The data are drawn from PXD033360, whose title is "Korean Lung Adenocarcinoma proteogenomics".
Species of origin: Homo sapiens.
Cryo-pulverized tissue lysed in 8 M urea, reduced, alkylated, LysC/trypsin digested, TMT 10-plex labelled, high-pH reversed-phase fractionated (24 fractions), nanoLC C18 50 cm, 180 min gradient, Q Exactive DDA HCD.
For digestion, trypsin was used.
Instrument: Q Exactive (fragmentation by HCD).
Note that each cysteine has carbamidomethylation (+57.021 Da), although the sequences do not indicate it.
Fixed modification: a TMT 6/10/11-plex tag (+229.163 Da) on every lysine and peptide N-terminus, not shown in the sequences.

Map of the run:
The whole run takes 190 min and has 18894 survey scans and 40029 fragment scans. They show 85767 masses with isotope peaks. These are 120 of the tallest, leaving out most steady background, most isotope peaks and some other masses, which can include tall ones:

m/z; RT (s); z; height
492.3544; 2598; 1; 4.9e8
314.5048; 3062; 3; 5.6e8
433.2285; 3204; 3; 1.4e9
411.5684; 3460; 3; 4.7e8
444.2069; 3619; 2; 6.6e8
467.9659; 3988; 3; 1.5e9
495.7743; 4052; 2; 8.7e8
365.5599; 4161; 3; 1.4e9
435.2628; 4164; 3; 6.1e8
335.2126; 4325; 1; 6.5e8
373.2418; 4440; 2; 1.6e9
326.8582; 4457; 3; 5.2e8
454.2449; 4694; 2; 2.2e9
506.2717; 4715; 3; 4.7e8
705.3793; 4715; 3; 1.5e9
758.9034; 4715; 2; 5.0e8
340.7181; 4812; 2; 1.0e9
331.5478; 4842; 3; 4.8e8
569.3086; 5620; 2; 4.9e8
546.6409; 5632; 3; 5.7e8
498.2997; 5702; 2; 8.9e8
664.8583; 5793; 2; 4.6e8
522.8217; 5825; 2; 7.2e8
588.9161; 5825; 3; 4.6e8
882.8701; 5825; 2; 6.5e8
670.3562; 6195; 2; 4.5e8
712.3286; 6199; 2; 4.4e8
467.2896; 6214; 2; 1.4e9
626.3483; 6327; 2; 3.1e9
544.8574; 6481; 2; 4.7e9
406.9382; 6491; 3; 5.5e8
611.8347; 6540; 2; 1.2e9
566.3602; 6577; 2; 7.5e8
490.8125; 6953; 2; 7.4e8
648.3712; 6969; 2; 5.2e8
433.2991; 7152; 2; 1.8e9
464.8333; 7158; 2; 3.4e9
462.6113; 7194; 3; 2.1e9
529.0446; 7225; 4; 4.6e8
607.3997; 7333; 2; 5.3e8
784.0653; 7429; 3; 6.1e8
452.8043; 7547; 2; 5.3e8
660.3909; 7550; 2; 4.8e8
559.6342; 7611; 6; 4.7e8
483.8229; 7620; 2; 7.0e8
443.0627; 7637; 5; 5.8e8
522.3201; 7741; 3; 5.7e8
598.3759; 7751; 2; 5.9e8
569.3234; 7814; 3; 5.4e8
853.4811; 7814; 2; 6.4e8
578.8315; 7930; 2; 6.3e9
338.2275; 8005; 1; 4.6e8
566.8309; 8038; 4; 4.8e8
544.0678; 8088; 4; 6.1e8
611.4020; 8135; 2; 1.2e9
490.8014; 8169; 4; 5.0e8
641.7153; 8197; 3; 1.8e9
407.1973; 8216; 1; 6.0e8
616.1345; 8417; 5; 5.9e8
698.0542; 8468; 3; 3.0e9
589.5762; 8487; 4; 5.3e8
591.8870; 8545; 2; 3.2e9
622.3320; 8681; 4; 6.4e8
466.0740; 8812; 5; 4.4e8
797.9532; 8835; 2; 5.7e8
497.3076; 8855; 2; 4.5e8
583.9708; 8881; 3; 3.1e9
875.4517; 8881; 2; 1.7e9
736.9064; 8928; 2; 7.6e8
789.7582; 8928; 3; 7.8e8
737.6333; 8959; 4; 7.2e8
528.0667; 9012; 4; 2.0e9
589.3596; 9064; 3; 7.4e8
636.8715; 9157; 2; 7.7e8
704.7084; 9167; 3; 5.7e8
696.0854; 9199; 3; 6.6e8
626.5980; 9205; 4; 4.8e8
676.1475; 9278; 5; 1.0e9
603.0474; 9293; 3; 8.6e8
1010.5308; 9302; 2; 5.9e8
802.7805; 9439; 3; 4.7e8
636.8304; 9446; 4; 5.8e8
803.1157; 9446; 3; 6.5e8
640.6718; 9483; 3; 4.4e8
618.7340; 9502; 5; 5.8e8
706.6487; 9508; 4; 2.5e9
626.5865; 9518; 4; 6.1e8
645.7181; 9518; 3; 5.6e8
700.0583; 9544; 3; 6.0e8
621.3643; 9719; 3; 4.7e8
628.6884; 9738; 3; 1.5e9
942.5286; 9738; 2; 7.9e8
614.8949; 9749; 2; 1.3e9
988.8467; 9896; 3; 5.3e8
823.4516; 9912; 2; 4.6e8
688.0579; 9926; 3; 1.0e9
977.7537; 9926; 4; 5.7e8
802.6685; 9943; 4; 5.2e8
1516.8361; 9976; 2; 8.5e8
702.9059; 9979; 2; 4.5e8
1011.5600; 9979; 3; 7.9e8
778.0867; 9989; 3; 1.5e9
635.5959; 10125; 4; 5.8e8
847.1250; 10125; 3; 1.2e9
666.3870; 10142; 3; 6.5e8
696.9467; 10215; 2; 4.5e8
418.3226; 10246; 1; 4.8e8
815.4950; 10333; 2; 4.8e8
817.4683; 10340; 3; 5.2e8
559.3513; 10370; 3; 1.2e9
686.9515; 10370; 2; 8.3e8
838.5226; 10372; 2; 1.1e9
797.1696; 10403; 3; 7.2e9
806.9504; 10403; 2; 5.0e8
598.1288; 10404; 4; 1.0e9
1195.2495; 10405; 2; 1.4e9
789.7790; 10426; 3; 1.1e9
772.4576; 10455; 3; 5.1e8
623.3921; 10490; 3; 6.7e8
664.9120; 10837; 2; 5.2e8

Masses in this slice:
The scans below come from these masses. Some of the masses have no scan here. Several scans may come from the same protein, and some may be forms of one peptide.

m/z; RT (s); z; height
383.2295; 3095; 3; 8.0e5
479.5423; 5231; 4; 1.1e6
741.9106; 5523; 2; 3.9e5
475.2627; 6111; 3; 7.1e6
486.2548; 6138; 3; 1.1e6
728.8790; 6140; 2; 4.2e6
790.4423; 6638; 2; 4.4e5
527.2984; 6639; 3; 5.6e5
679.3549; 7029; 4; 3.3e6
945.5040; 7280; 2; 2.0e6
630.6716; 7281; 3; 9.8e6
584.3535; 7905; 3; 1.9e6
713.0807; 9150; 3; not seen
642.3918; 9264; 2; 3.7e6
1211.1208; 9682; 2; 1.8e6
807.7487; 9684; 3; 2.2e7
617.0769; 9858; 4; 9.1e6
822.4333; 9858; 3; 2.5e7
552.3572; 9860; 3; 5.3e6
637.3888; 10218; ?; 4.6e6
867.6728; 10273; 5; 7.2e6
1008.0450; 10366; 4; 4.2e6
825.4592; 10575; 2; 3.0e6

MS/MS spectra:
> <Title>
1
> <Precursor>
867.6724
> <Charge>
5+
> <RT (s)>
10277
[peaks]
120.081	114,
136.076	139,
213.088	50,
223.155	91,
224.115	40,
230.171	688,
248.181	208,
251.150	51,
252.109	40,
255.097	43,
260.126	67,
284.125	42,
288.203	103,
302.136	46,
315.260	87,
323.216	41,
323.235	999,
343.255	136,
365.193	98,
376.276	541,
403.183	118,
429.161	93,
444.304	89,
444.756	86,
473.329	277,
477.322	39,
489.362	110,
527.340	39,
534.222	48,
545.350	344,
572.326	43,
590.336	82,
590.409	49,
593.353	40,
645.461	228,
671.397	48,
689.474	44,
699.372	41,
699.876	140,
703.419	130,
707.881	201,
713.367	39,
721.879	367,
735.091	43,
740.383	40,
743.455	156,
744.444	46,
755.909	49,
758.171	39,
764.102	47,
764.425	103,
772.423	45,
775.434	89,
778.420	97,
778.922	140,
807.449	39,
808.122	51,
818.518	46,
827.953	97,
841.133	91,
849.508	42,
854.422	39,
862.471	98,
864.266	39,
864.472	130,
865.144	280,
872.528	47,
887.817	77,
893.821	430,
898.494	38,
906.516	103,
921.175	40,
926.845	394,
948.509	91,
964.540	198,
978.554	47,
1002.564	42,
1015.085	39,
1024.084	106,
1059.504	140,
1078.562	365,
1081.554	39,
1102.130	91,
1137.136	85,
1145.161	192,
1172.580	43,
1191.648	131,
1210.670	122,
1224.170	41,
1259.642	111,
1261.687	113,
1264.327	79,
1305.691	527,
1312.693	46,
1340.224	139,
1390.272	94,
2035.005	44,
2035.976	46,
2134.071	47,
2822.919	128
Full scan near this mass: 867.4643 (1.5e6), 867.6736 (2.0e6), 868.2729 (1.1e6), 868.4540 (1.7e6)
Putative peptide: LTTPTYGDLNHLVSATMSGVTTSLRFPGQLNADLRK at M+1
Match probability: 0.70
Alternatives: LTTPTYGDLNHLVSATMSGVTTSLRFPGQLN[Deamidated]ADLRK, probability 0.10; LTTPTYGDLNHLVSATMSGVTTSLRFPGQ[Deamidated]LNADLRK, probability 0.10
Protein: Tubulin beta-6 chain (TUBB6, Q9BUF5)
Fragment assignments, assuming the first: 120.081 F immonium; 136.076 Y immonium; 223.155 internal-HL-CO; 224.115 internal-NH-CO; 230.171 intact tag; 251.150 internal-HL; 252.109 internal-NH; 260.126 internal-SAT; 315.260 a1; 323.235 y3²⁺; 343.255 b1; 365.193 internal-LNH; 376.276 y1; 444.304 b2; 527.340 b3-H2O; 534.222 internal-PTYGD; 545.350 b3; 645.461 y3; 713.367 b11-NH3²⁺; 721.879 b11²⁺; 743.455 b5; 778.420 b12²⁺; 778.922 b12²⁺ 13C; 807.449 y20³⁺; 827.953 b13²⁺; 841.133 y21³⁺; 862.471 b14-H2O²⁺; 893.821 y23³⁺; 906.516 b6; 926.845 y24³⁺; 948.509 b16-H2O²⁺; 964.540 y25³⁺; 1078.562 b8; 1191.648 b9; 1210.670 y20²⁺; 1305.691 b10; 1340.224 y23²⁺

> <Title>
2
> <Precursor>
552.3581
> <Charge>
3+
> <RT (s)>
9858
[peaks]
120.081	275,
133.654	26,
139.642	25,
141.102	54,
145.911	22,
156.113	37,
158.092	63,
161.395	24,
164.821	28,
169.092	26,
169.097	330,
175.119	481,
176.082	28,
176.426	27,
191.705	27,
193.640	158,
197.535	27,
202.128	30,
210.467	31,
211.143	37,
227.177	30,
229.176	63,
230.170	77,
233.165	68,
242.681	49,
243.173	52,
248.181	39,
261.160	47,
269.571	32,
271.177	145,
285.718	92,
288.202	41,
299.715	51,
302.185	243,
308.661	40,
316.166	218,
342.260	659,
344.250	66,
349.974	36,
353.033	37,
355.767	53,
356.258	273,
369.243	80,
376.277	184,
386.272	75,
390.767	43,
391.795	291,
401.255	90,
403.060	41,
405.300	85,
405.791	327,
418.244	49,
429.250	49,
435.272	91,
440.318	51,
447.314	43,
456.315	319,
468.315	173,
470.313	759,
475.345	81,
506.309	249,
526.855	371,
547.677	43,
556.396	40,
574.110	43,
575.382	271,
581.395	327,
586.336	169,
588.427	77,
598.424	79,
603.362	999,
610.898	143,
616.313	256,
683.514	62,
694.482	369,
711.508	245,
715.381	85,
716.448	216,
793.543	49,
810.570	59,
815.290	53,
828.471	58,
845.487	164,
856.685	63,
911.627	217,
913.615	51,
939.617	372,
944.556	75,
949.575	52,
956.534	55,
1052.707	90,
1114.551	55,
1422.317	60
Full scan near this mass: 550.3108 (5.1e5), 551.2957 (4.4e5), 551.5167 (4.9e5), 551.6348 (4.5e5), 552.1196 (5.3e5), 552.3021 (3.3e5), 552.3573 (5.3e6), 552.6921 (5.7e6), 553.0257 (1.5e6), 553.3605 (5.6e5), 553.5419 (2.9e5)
Putative peptide: RVLLVELPAFLR
Match probability: 0.99
Protein: Tumor necrosis factor alpha-induced protein 2 (TNFAIP2, Q03169)
Fragment assignments: 120.081 F immonium; 141.102 internal-PA-CO; 158.092 y1-NH3; 169.097 internal-PA; 175.119 y1; 193.640 b1²⁺; 211.143 internal-LP; 227.177 internal-LL; 230.170 intact tag; 233.165 internal-FL-CO; 243.173 b2²⁺; 261.160 internal-FL; 271.177 y2-NH3; 288.202 y2; 299.715 b3²⁺; 302.185 y5²⁺; 316.166 internal-PAF; 356.258 b4²⁺; 386.272 b1; 405.791 b5²⁺; 418.244 y3-NH3; 429.250 internal-LPAF; 435.272 y3; 468.315 b2-NH3; 470.313 b6²⁺; 506.309 y4; 526.855 b7²⁺; 575.382 b8²⁺; 581.395 b3-NH3; 586.336 y5-NH3; 598.424 b3; 603.362 y5; 610.898 b9²⁺; 683.514 a4; 694.482 b4-NH3; 711.508 b4; 716.448 y6; 793.543 b5-NH3; 810.570 b5; 845.487 y7; 911.627 a6; 939.617 b6; 944.556 y8; 1052.707 b7
Likely interfering peptide: EQEVLQLLVK (3+, m/z 553.01): 376.277 y1; 475.345 y2; 588.427 y3; 616.313 b3; 715.381 b4; 828.471 b5

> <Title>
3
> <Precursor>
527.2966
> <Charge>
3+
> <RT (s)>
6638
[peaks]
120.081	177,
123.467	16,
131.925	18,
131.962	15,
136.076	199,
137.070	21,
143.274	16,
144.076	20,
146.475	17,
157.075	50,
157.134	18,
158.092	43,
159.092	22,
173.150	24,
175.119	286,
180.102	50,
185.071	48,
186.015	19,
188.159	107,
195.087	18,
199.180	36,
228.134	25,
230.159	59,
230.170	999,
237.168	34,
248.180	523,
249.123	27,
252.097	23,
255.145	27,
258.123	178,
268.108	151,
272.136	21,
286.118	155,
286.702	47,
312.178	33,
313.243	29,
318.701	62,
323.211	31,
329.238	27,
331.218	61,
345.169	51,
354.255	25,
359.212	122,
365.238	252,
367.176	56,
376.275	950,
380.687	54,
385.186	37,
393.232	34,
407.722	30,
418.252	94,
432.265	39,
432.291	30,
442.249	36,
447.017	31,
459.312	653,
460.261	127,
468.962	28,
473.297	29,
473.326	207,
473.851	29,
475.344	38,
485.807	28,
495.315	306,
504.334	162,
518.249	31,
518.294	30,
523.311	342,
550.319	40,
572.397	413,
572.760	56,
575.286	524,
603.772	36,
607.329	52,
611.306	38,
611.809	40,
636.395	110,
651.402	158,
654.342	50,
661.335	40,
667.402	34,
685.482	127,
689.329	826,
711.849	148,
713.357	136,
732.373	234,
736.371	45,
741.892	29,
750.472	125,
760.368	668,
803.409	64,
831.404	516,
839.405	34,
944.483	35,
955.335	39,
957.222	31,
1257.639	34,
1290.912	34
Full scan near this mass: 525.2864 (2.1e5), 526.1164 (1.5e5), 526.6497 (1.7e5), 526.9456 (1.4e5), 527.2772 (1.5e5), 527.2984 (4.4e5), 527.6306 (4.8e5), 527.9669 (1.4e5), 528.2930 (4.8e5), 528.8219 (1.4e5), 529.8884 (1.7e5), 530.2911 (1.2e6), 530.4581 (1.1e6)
Putative peptide: ETDNAAIIM[Oxidation]K
Match probability: 0.99
Protein: Glia maturation factor gamma (GMFG, O60234)
Fragment assignments: 230.170 intact tag; 286.702 y3-CH4SO²⁺; 318.701 y3²⁺; 331.218 a1; 359.212 b1; 376.275 y1; 432.265 a2; 442.249 b2-H2O; 459.312 y2-CH4SO; 460.261 b2; 523.311 y2; 572.397 y3-CH4SO; 575.286 b3; 636.395 y3; 661.335 a4; 685.482 y4-CH4SO; 689.329 b4; 732.373 a5; 760.368 b5; 803.409 a6; 831.404 b6; 944.483 b7

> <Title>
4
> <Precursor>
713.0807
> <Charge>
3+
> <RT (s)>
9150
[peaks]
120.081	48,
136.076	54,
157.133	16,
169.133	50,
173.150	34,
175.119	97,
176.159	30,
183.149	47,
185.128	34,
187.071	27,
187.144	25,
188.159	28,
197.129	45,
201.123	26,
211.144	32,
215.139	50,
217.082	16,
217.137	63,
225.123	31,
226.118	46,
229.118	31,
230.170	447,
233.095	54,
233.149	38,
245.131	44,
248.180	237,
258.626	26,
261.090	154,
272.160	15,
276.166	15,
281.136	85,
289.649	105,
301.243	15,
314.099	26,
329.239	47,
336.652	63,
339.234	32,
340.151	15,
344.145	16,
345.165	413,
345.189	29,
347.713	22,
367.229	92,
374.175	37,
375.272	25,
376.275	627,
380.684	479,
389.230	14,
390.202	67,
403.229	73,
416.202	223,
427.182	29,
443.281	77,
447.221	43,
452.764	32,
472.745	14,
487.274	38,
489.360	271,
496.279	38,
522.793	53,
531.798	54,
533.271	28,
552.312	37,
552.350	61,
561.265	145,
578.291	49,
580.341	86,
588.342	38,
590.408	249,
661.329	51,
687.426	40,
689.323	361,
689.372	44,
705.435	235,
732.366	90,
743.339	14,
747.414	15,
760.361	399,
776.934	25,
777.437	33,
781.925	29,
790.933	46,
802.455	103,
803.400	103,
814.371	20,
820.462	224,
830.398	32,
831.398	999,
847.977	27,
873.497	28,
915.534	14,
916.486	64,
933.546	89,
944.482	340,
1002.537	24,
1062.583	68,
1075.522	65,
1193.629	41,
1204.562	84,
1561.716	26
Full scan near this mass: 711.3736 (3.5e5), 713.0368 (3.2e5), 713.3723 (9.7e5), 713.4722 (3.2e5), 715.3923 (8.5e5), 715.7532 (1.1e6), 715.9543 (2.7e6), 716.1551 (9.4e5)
Putative peptide: ETDNAAIIMKVDK at M+2
Match probability: 0.60
Protein: Glia maturation factor gamma (GMFG, O60234), if the peptide is right
Fragment assignments: 230.170 intact tag; 376.275 y1; 661.329 a4; 689.323 b4; 732.366 a5; 743.339 b5-NH3; 760.361 b5; 803.400 a6; 814.371 b6-NH3; 831.398 b6; 916.486 a7; 944.482 b7

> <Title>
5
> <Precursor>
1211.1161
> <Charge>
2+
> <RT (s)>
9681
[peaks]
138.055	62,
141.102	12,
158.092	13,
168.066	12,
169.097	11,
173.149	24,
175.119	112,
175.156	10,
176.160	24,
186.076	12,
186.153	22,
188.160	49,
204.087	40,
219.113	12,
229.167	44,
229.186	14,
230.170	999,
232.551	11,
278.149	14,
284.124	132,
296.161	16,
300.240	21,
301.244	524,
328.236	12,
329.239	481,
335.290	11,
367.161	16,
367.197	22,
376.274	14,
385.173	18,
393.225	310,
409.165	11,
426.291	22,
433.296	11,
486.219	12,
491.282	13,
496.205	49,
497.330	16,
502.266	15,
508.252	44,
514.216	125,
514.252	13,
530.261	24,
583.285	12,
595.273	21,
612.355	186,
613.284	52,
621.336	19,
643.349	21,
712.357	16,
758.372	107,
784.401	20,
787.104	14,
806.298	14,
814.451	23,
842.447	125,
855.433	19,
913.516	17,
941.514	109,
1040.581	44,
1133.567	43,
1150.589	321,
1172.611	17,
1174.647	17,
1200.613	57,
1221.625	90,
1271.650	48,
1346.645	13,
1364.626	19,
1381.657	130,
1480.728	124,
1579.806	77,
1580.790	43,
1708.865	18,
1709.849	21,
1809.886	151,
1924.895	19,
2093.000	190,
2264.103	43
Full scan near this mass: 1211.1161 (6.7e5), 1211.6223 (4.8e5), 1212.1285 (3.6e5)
Putative peptide: VPADTEVVCAPPTAYIDFAR
Match probability: 0.99
Protein: Triosephosphate isomerase (TPI1, P60174)
Fragment assignments: 141.102 internal-PA-CO; 158.092 y1-NH3; 169.097 internal-PA; 175.119 y1; 219.113 internal-FA; 230.170 intact tag; 278.149 internal-PPT-H2O; 284.124 internal-PAD; 296.161 internal-PPT; 301.244 a1; 329.239 b1; 367.197 internal-APPT; 385.173 internal-PADT; 393.225 y3; 426.291 b2; 497.330 b3; 508.252 y4; 514.216 internal-PADTE; 530.261 internal-PPTAY; 612.355 b4; 613.284 internal-PADTEV; 621.336 y5; 643.349 internal-PPTAYI; 784.401 y6; 814.451 a6; 842.447 b6; 855.433 y7; 913.516 a7; 941.514 b7; 1040.581 b8; 1133.567 y10-NH3; 1150.589 y10; 1172.611 a9; 1200.613 b9; 1221.625 y11; 1271.650 b10; 1364.626 y12-NH3; 1381.657 y12; 1480.728 y13; 1579.806 y14; 1809.886 y16; 1924.895 y17; 2093.000 y19

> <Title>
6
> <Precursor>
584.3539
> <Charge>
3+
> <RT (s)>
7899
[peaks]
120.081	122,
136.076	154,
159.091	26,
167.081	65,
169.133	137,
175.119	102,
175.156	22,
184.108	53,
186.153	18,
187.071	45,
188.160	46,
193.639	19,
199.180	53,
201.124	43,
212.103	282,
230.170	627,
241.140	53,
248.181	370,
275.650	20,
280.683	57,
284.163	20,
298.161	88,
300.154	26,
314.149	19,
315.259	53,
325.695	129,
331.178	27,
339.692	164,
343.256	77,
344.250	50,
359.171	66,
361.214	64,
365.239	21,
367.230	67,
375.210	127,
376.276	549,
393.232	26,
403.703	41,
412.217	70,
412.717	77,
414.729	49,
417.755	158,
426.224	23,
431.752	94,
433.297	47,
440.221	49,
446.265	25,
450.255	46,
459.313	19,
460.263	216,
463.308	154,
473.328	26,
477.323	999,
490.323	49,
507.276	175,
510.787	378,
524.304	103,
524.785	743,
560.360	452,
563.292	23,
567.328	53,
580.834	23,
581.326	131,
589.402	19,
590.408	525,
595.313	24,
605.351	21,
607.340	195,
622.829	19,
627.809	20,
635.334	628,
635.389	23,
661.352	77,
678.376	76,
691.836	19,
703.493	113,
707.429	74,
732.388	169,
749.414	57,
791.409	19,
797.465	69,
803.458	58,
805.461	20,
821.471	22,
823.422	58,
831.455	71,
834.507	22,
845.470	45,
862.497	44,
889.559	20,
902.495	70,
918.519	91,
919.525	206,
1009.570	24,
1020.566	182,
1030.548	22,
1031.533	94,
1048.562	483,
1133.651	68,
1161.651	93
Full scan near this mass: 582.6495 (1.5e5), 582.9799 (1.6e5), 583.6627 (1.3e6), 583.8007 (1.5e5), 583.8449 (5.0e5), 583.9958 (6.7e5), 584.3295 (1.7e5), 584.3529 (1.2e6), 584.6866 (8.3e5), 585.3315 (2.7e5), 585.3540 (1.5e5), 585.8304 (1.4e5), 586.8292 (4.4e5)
Putative peptide: RYEALGEIITK
Match probability: 0.99
Protein: Cotranscriptional regulator ARB2A (ARB2A, Q8WUF8)
Fragment assignments: 136.076 Y immonium; 187.071 internal-GE; 193.639 b1²⁺; 230.170 intact tag; 300.154 internal-LGE; 331.178 b3-NH3²⁺; 339.692 b3²⁺; 375.210 b4²⁺; 376.276 y1; 431.752 b5²⁺; 459.313 y2-H2O; 460.263 b6²⁺; 477.323 y2; 524.785 b7²⁺; 581.326 b8²⁺; 590.408 y3; 661.352 b3-NH3; 678.376 b3; 703.493 y4; 732.388 b4-NH3; 749.414 b4; 834.507 a5; 845.470 b5-NH3; 862.497 b5; 889.559 y6; 902.495 b6-NH3; 919.525 b6; 1020.566 a7; 1030.548 b7-H2O; 1031.533 b7-NH3; 1048.562 b7; 1133.651 a8; 1161.651 b8

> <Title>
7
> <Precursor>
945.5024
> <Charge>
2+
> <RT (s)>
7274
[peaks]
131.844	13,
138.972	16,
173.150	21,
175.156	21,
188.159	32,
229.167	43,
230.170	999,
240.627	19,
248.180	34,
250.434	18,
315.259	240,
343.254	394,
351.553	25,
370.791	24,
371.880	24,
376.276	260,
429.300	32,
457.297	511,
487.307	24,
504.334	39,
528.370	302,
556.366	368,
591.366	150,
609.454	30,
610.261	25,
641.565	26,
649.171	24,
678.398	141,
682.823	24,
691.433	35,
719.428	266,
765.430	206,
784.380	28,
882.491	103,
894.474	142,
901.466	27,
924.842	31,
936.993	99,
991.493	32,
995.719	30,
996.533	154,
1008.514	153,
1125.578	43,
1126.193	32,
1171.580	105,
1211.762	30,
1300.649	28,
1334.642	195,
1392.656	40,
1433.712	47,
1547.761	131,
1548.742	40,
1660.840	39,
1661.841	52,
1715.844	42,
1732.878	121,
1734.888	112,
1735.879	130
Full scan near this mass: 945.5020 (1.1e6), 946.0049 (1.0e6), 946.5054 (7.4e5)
Putative peptide: INVYYNESSSQK
Match probability: 0.99
Protein: Tubulin beta-6 chain (TUBB6, Q9BUF5)
Fragment assignments: 230.170 intact tag; 315.259 a1; 343.254 b1; 376.276 y1; 429.300 a2; 457.297 b2; 487.307 y2-NH3; 504.334 y2; 528.370 a3; 556.366 b3; 591.366 y3; 678.398 y4; 691.433 a4; 719.428 b4; 765.430 y5; 882.491 b5; 894.474 y6; 936.993 precursor-NH3²⁺; 991.493 y7-NH3; 996.533 b6; 1008.514 y7; 1125.578 b7; 1171.580 y8; 1334.642 y9; 1433.712 y10; 1547.761 y11

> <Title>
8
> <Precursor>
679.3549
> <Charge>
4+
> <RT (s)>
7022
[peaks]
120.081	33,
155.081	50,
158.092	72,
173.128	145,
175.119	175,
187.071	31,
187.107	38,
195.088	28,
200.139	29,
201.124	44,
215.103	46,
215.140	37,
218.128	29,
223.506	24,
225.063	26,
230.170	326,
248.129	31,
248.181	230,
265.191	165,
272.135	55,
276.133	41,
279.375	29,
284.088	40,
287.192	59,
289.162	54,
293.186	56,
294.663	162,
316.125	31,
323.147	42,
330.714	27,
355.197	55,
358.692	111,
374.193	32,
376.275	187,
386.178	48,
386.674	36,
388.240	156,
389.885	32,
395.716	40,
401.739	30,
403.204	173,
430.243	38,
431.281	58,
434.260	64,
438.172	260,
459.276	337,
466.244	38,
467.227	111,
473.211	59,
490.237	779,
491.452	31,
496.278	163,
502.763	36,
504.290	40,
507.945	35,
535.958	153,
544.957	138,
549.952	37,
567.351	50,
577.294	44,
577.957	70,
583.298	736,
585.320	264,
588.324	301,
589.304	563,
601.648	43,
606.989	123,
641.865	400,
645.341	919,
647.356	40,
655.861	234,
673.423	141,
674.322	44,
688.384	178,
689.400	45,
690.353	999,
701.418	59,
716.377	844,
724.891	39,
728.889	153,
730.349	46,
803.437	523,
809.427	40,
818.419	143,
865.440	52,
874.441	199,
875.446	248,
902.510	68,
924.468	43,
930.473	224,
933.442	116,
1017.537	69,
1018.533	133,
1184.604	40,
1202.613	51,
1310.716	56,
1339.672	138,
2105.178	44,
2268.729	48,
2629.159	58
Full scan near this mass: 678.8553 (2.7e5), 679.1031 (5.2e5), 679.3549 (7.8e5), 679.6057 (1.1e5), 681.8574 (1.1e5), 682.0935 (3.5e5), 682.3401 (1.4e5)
Putative peptide: GTAEGAVDAM[Oxidation]LLHGQDVITVSNGGR at M+1
Match probability: 0.90
Protein: ER membrane protein complex subunit 1 (EMC1, Q8N766)
Fragment assignments: 158.092 y1-NH3; 173.128 internal-TV-CO; 175.119 y1; 187.071 internal-EG; 187.107 internal-VS; 195.088 internal-HG; 201.124 internal-TV; 215.103 internal-VD; 215.140 internal-IT; 230.170 intact tag; 272.135 y3-NH3; 287.192 b1; 289.162 y3; 316.125 internal-SNGG; 323.147 internal-HGQ; 386.178 y4-NH3; 388.240 b2; 403.204 y4; 431.281 a3; 438.172 internal-HGQD; 459.276 b3; 473.211 y5-NH3; 490.237 y5; 588.324 b4; 589.304 y6; 645.341 b5; 688.384 a6; 690.353 y7; 716.377 b6; 803.437 y8; 902.510 y9; 930.473 b8; 1017.537 y10; 1018.533 y10 13C; 1184.604 y12-H2O; 1202.613 y12; 1310.716 b12-CH4SO; 1339.672 y13

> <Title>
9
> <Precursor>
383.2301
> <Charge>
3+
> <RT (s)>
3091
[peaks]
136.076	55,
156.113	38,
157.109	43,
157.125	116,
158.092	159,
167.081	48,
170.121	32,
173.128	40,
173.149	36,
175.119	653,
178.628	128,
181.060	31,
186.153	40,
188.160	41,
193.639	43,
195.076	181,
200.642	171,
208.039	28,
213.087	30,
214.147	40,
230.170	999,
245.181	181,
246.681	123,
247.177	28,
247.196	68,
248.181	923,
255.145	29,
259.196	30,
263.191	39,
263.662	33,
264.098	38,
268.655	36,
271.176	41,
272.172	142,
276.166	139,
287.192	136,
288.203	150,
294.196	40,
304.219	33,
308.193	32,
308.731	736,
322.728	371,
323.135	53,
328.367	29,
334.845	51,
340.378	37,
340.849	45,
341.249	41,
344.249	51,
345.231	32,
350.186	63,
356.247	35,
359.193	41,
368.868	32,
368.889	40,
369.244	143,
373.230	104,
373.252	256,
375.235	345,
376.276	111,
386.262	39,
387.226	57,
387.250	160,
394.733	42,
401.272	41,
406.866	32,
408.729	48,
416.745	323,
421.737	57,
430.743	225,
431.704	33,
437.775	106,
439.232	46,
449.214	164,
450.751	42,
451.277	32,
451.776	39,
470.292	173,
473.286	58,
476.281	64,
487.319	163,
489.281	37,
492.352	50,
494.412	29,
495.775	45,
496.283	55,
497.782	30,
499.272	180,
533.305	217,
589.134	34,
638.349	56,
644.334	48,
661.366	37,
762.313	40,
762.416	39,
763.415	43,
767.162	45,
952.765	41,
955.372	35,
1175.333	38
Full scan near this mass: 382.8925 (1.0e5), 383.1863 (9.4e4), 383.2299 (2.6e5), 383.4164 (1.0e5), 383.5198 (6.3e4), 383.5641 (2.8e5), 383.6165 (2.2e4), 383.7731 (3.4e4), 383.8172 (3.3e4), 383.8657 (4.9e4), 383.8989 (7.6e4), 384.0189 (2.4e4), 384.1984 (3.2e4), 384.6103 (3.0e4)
Putative peptide: RTQGTSLR
Match probability: 0.99
Protein: Mitogen-activated protein kinase kinase kinase 2 (MAP3K2, Q9Y2U5)
Fragment assignments: 157.109 y1-H2O; 158.092 y1-NH3; 175.119 y1; 193.639 b1²⁺; 230.170 intact tag; 271.176 y2-NH3; 288.203 y2; 308.193 b3²⁺; 359.193 internal-GTSL; 375.235 y3; 387.226 b5²⁺; 421.737 b6-H2O²⁺; 430.743 b6²⁺; 470.292 b2-NH3; 476.281 y4; 487.319 b2; 533.305 y5; 644.334 y6-NH3; 661.366 y6; 762.416 y7

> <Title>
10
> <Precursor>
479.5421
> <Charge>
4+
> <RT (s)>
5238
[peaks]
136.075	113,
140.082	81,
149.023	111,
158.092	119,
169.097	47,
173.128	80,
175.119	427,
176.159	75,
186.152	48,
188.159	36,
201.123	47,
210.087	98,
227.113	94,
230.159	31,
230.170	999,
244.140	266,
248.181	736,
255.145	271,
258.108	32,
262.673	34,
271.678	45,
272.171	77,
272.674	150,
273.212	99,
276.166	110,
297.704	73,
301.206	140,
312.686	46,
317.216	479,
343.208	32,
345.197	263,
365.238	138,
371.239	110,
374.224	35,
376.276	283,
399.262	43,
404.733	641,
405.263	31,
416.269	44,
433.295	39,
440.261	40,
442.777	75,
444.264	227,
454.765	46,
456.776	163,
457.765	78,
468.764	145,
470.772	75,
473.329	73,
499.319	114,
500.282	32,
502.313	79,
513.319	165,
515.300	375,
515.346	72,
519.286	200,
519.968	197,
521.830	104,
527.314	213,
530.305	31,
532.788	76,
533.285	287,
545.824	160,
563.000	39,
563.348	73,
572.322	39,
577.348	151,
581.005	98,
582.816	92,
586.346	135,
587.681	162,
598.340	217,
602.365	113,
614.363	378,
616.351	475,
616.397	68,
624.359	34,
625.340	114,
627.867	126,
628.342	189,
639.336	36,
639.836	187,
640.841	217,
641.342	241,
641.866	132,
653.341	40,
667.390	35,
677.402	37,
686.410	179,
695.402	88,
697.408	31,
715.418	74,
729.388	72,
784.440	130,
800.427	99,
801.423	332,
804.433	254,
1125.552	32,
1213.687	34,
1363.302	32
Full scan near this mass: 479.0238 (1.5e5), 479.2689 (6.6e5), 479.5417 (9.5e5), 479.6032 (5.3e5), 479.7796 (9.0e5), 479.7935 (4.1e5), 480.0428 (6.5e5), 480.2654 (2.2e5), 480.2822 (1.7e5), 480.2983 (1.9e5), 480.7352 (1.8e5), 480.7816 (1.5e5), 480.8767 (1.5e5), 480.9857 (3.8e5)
Putative peptide: ASRPALSLQETRK
Match probability: 0.99
Protein: Mitogen-activated protein kinase kinase kinase 2 (MAP3K2, Q9Y2U5)
Fragment assignments: 230.170 intact tag; 272.674 b3²⁺; 273.212 a1; 301.206 b1; 312.686 b4-NH3²⁺; 317.216 y3²⁺; 376.276 y1; 456.776 b7²⁺; 502.313 y6²⁺; 513.319 b8²⁺; 515.346 y2-NH3; 527.314 b3-NH3; 545.824 y7²⁺; 577.348 b9²⁺; 602.365 y8²⁺; 616.397 y3-NH3; 641.866 b10²⁺; 677.402 y10-H2O²⁺; 686.410 y10²⁺; 695.402 b5-NH3

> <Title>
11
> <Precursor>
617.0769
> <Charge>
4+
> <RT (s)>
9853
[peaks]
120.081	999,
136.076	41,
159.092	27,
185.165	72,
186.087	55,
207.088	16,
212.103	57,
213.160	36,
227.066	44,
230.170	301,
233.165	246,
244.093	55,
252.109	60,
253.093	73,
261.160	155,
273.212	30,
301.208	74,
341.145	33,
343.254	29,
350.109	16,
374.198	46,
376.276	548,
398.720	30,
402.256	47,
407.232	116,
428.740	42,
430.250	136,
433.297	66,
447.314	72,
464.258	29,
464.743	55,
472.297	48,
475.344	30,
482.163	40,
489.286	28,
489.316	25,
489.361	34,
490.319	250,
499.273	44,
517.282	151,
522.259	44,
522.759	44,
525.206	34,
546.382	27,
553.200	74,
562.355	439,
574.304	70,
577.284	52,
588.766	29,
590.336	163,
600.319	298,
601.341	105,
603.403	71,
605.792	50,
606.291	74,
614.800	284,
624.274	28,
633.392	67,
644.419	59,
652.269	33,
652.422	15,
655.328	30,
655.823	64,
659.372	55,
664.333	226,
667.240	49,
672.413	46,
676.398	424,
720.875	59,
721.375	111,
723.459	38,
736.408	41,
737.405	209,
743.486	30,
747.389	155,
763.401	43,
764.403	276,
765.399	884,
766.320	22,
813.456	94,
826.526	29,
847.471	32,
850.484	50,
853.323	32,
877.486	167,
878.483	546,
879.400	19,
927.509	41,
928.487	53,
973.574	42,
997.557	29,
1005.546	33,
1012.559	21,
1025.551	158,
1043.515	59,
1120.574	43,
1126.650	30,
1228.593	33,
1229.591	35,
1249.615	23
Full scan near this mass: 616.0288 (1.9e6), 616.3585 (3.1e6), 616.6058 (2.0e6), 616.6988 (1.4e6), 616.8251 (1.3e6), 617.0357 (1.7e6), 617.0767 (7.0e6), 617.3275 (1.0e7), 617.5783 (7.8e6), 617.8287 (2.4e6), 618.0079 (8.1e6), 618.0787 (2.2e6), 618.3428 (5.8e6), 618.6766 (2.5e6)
Putative peptide: AESTFLFLVGQDDHNWK
Match probability: 0.99
Protein: Acyl-coenzyme A thioesterase 2, mitochondrial (ACOT2, P49753) (or a close relative)
Fragment assignments: 120.081 F immonium; 159.092 W immonium; 185.165 internal-LV-CO; 186.087 internal-GQ; 213.160 internal-LV; 230.170 intact tag; 233.165 internal-FL-CO; 244.093 internal-QD; 252.109 internal-HN; 253.093 internal-DH; 261.160 internal-FL; 273.212 a1; 301.208 b1; 376.276 y1; 398.720 y4-NH3²⁺; 402.256 a2; 407.232 y4²⁺; 430.250 b2; 464.743 y5²⁺; 482.163 internal-DDHN; 489.286 a3; 499.273 b3-H2O; 517.282 b3; 522.259 y6²⁺; 522.759 y6²⁺ 13C; 562.355 y2; 577.284 y7-H2O²⁺; 600.319 b4-H2O; 605.792 y8-H2O²⁺; 606.291 y8-NH3²⁺; 614.800 y8²⁺; 655.328 y9-H2O²⁺; 655.823 y9-NH3²⁺; 659.372 y3-NH3; 664.333 y9²⁺; 676.398 y3; 720.875 y10²⁺; 737.405 a5; 747.389 b5-H2O; 765.399 b5; 813.456 y4; 850.484 a6; 878.483 b6; 928.487 y5; 997.557 a7; 1025.551 b7; 1043.515 y6; 1228.593 y8; 1229.591 y8 13C

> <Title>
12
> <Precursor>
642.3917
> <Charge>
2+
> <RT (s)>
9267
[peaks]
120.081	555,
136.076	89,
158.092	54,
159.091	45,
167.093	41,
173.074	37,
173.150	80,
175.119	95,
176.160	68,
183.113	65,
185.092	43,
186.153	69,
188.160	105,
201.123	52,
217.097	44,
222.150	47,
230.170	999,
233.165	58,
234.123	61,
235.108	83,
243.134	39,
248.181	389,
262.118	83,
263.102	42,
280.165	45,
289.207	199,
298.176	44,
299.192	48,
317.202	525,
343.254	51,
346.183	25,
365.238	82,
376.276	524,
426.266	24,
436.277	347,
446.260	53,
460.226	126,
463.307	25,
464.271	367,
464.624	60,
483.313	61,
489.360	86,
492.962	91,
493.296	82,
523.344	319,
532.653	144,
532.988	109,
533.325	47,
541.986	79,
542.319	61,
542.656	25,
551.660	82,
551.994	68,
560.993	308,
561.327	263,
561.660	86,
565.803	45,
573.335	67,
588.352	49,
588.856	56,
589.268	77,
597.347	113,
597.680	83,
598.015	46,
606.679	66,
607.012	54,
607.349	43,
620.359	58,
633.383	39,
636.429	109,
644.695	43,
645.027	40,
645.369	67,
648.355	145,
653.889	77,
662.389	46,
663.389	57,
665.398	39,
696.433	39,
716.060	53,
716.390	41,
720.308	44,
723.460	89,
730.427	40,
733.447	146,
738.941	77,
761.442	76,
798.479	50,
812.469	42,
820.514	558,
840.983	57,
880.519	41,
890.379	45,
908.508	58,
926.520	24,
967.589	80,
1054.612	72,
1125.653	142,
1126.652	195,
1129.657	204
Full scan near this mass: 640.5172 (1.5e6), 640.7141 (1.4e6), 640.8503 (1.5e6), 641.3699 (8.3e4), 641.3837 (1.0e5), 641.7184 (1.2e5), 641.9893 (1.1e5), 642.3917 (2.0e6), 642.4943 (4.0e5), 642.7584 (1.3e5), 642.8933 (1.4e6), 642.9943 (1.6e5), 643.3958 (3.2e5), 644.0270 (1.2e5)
Putative peptide: SFPSIFK
Match probability: 0.99
Protein: Cotranscriptional regulator ARB2A (ARB2A, Q8WUF8)
Fragment assignments: 120.081 F immonium; 230.170 intact tag; 280.165 internal-PSI-H2O; 289.207 a1; 298.176 internal-PSI; 317.202 b1; 376.276 y1; 436.277 a2; 446.260 b2-H2O; 464.271 b2; 523.344 y2; 533.325 a3; 561.327 b3; 620.359 a4; 633.383 precursor-H2O²⁺; 636.429 y3; 648.355 b4; 723.460 y4; 733.447 a5; 761.442 b5; 820.514 y5; 880.519 a6; 908.508 b6; 967.589 y6

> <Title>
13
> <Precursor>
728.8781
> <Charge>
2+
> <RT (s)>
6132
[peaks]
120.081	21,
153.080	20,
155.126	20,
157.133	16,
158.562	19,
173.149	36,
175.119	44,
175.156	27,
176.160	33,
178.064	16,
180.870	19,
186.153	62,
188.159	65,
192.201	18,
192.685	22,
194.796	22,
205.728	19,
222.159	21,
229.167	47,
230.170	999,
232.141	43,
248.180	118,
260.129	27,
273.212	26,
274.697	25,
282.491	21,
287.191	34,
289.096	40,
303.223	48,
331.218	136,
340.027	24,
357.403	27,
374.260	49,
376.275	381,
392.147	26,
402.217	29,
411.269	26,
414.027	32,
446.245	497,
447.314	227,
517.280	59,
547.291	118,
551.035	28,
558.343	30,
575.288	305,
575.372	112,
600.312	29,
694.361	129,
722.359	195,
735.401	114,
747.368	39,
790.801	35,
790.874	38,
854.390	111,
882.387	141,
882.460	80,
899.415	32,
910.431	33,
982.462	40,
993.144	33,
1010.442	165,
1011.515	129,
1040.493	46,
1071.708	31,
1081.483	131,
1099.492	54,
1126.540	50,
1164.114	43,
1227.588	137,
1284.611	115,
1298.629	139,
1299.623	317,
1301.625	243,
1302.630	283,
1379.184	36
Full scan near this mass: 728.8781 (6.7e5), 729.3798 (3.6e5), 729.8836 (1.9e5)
Putative peptide: TDEFCQAK
Match probability: 0.99
Protein: LEM domain-containing protein 2 (LEMD2, Q8NC56)
Fragment assignments: 120.081 F immonium; 230.170 intact tag; 289.096 internal-CQ; 303.223 a1; 331.218 b1; 376.275 y1; 392.147 internal-DEF; 446.245 b2; 447.314 y2; 547.291 a3; 558.343 y3-NH3; 575.288 b3; 575.372 y3; 694.361 a4; 722.359 b4; 735.401 y4; 854.390 a5; 882.387 b5; 1010.442 b6; 1011.515 y6; 1081.483 b7; 1126.540 y7

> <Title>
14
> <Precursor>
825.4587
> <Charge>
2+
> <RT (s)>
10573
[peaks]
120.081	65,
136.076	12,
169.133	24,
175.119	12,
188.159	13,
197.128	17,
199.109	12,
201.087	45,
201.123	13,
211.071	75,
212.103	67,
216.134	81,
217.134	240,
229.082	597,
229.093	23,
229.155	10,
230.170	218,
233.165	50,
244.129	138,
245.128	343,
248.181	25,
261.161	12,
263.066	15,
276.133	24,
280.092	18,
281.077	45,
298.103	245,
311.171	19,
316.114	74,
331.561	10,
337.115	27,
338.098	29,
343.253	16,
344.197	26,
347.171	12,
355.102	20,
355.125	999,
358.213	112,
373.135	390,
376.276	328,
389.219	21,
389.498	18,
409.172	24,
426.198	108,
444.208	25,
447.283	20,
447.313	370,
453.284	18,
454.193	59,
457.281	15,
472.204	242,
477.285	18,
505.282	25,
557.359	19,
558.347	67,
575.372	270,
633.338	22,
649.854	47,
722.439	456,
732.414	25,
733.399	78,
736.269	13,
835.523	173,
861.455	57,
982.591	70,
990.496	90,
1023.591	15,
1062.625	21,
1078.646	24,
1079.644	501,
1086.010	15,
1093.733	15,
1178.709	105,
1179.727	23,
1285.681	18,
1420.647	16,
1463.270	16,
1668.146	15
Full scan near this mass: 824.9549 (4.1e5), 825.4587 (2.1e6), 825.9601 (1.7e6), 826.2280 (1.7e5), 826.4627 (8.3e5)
Putative peptide: not identified

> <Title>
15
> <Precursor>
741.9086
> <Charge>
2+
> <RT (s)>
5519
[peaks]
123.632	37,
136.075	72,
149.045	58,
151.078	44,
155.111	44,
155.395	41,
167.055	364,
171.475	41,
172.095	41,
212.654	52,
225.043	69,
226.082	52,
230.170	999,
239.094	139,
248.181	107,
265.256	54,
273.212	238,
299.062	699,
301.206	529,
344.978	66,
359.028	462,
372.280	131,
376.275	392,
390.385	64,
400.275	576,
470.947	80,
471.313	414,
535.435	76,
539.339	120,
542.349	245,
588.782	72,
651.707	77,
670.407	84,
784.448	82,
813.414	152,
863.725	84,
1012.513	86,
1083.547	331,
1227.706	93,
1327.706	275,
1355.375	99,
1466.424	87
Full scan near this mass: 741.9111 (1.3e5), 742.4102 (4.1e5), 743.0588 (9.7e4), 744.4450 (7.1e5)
Putative peptide: AVAAQNCYK
Match probability: 0.99
Protein: Triosephosphate isomerase (TPI1, P60174)
Fragment assignments: 136.075 Y immonium; 230.170 intact tag; 273.212 a1; 301.206 b1; 372.280 a2; 376.275 y1; 400.275 b2; 471.313 b3; 539.339 y2; 542.349 b4; 670.407 b5; 784.448 b6; 813.414 y4; 1012.513 y6; 1083.547 y7

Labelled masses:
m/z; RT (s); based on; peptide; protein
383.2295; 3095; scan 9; RTQGTSLR; MAP3K2
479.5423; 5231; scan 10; ASRPALSLQETRK; MAP3K2
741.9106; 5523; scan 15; AVAAQNCYK; TPI1
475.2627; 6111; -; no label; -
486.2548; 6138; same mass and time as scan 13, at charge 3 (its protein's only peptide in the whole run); TDEFCQAK; LEMD2 (rests on one peptide)
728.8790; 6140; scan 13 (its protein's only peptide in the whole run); TDEFCQAK; LEMD2 (rests on one peptide)
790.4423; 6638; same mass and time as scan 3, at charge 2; ETDNAAIIM[Oxidation]K; GMFG
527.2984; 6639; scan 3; ETDNAAIIM[Oxidation]K; GMFG
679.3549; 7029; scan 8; GTAEGAVDAM[Oxidation]LLHGQDVITVSNGGR at M+1; EMC1
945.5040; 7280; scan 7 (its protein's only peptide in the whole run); INVYYNESSSQK; TUBB6 (rests on one peptide)
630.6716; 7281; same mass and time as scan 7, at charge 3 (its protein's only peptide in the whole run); INVYYNESSSQK; TUBB6 (rests on one peptide)
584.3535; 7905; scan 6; RYEALGEIITK; ARB2A
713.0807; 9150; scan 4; ETDNAAIIMKVDK at M+2 (uncertain); GMFG, if the peptide is right
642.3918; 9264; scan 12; SFPSIFK; ARB2A
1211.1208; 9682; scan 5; VPADTEVVCAPPTAYIDFAR; TPI1
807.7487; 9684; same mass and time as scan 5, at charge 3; VPADTEVVCAPPTAYIDFAR; TPI1
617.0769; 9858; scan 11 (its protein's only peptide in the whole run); AESTFLFLVGQDDHNWK; ACOT2 (or a close relative) (rests on one peptide)
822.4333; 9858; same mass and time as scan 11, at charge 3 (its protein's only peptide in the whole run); AESTFLFLVGQDDHNWK; ACOT2 (or a close relative) (rests on one peptide)
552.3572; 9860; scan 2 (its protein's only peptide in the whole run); RVLLVELPAFLR; TNFAIP2 (rests on one peptide)
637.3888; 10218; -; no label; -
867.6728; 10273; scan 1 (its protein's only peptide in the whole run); LTTPTYGDLNHLVSATMSGVTTSLRFPGQLNADLRK at M+1 (uncertain); TUBB6 (rests on one peptide)
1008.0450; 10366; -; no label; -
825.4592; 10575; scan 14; no label; -

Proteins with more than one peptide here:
- Scans 1 and 7: 2 peptides of Tubulin beta-6 chain (TUBB6, Q9BUF5). These scans cover residues 47-58 and 217-252 of its 446 residues.
- Scans 5 and 15: 2 peptides of Triosephosphate isomerase (TPI1, P60174). These scans cover residues 34-53 and 61-69 of its 249 residues.
- Scans 6 and 12: 2 peptides of Cotranscriptional regulator ARB2A (ARB2A, Q8WUF8). These scans cover residues 97-107 and 381-387 of its 416 residues.
- Scans 9 and 10: 2 peptides of Mitogen-activated protein kinase kinase kinase 2 (MAP3K2, Q9Y2U5). These scans cover residues 20-32 and 289-296 of its 619 residues.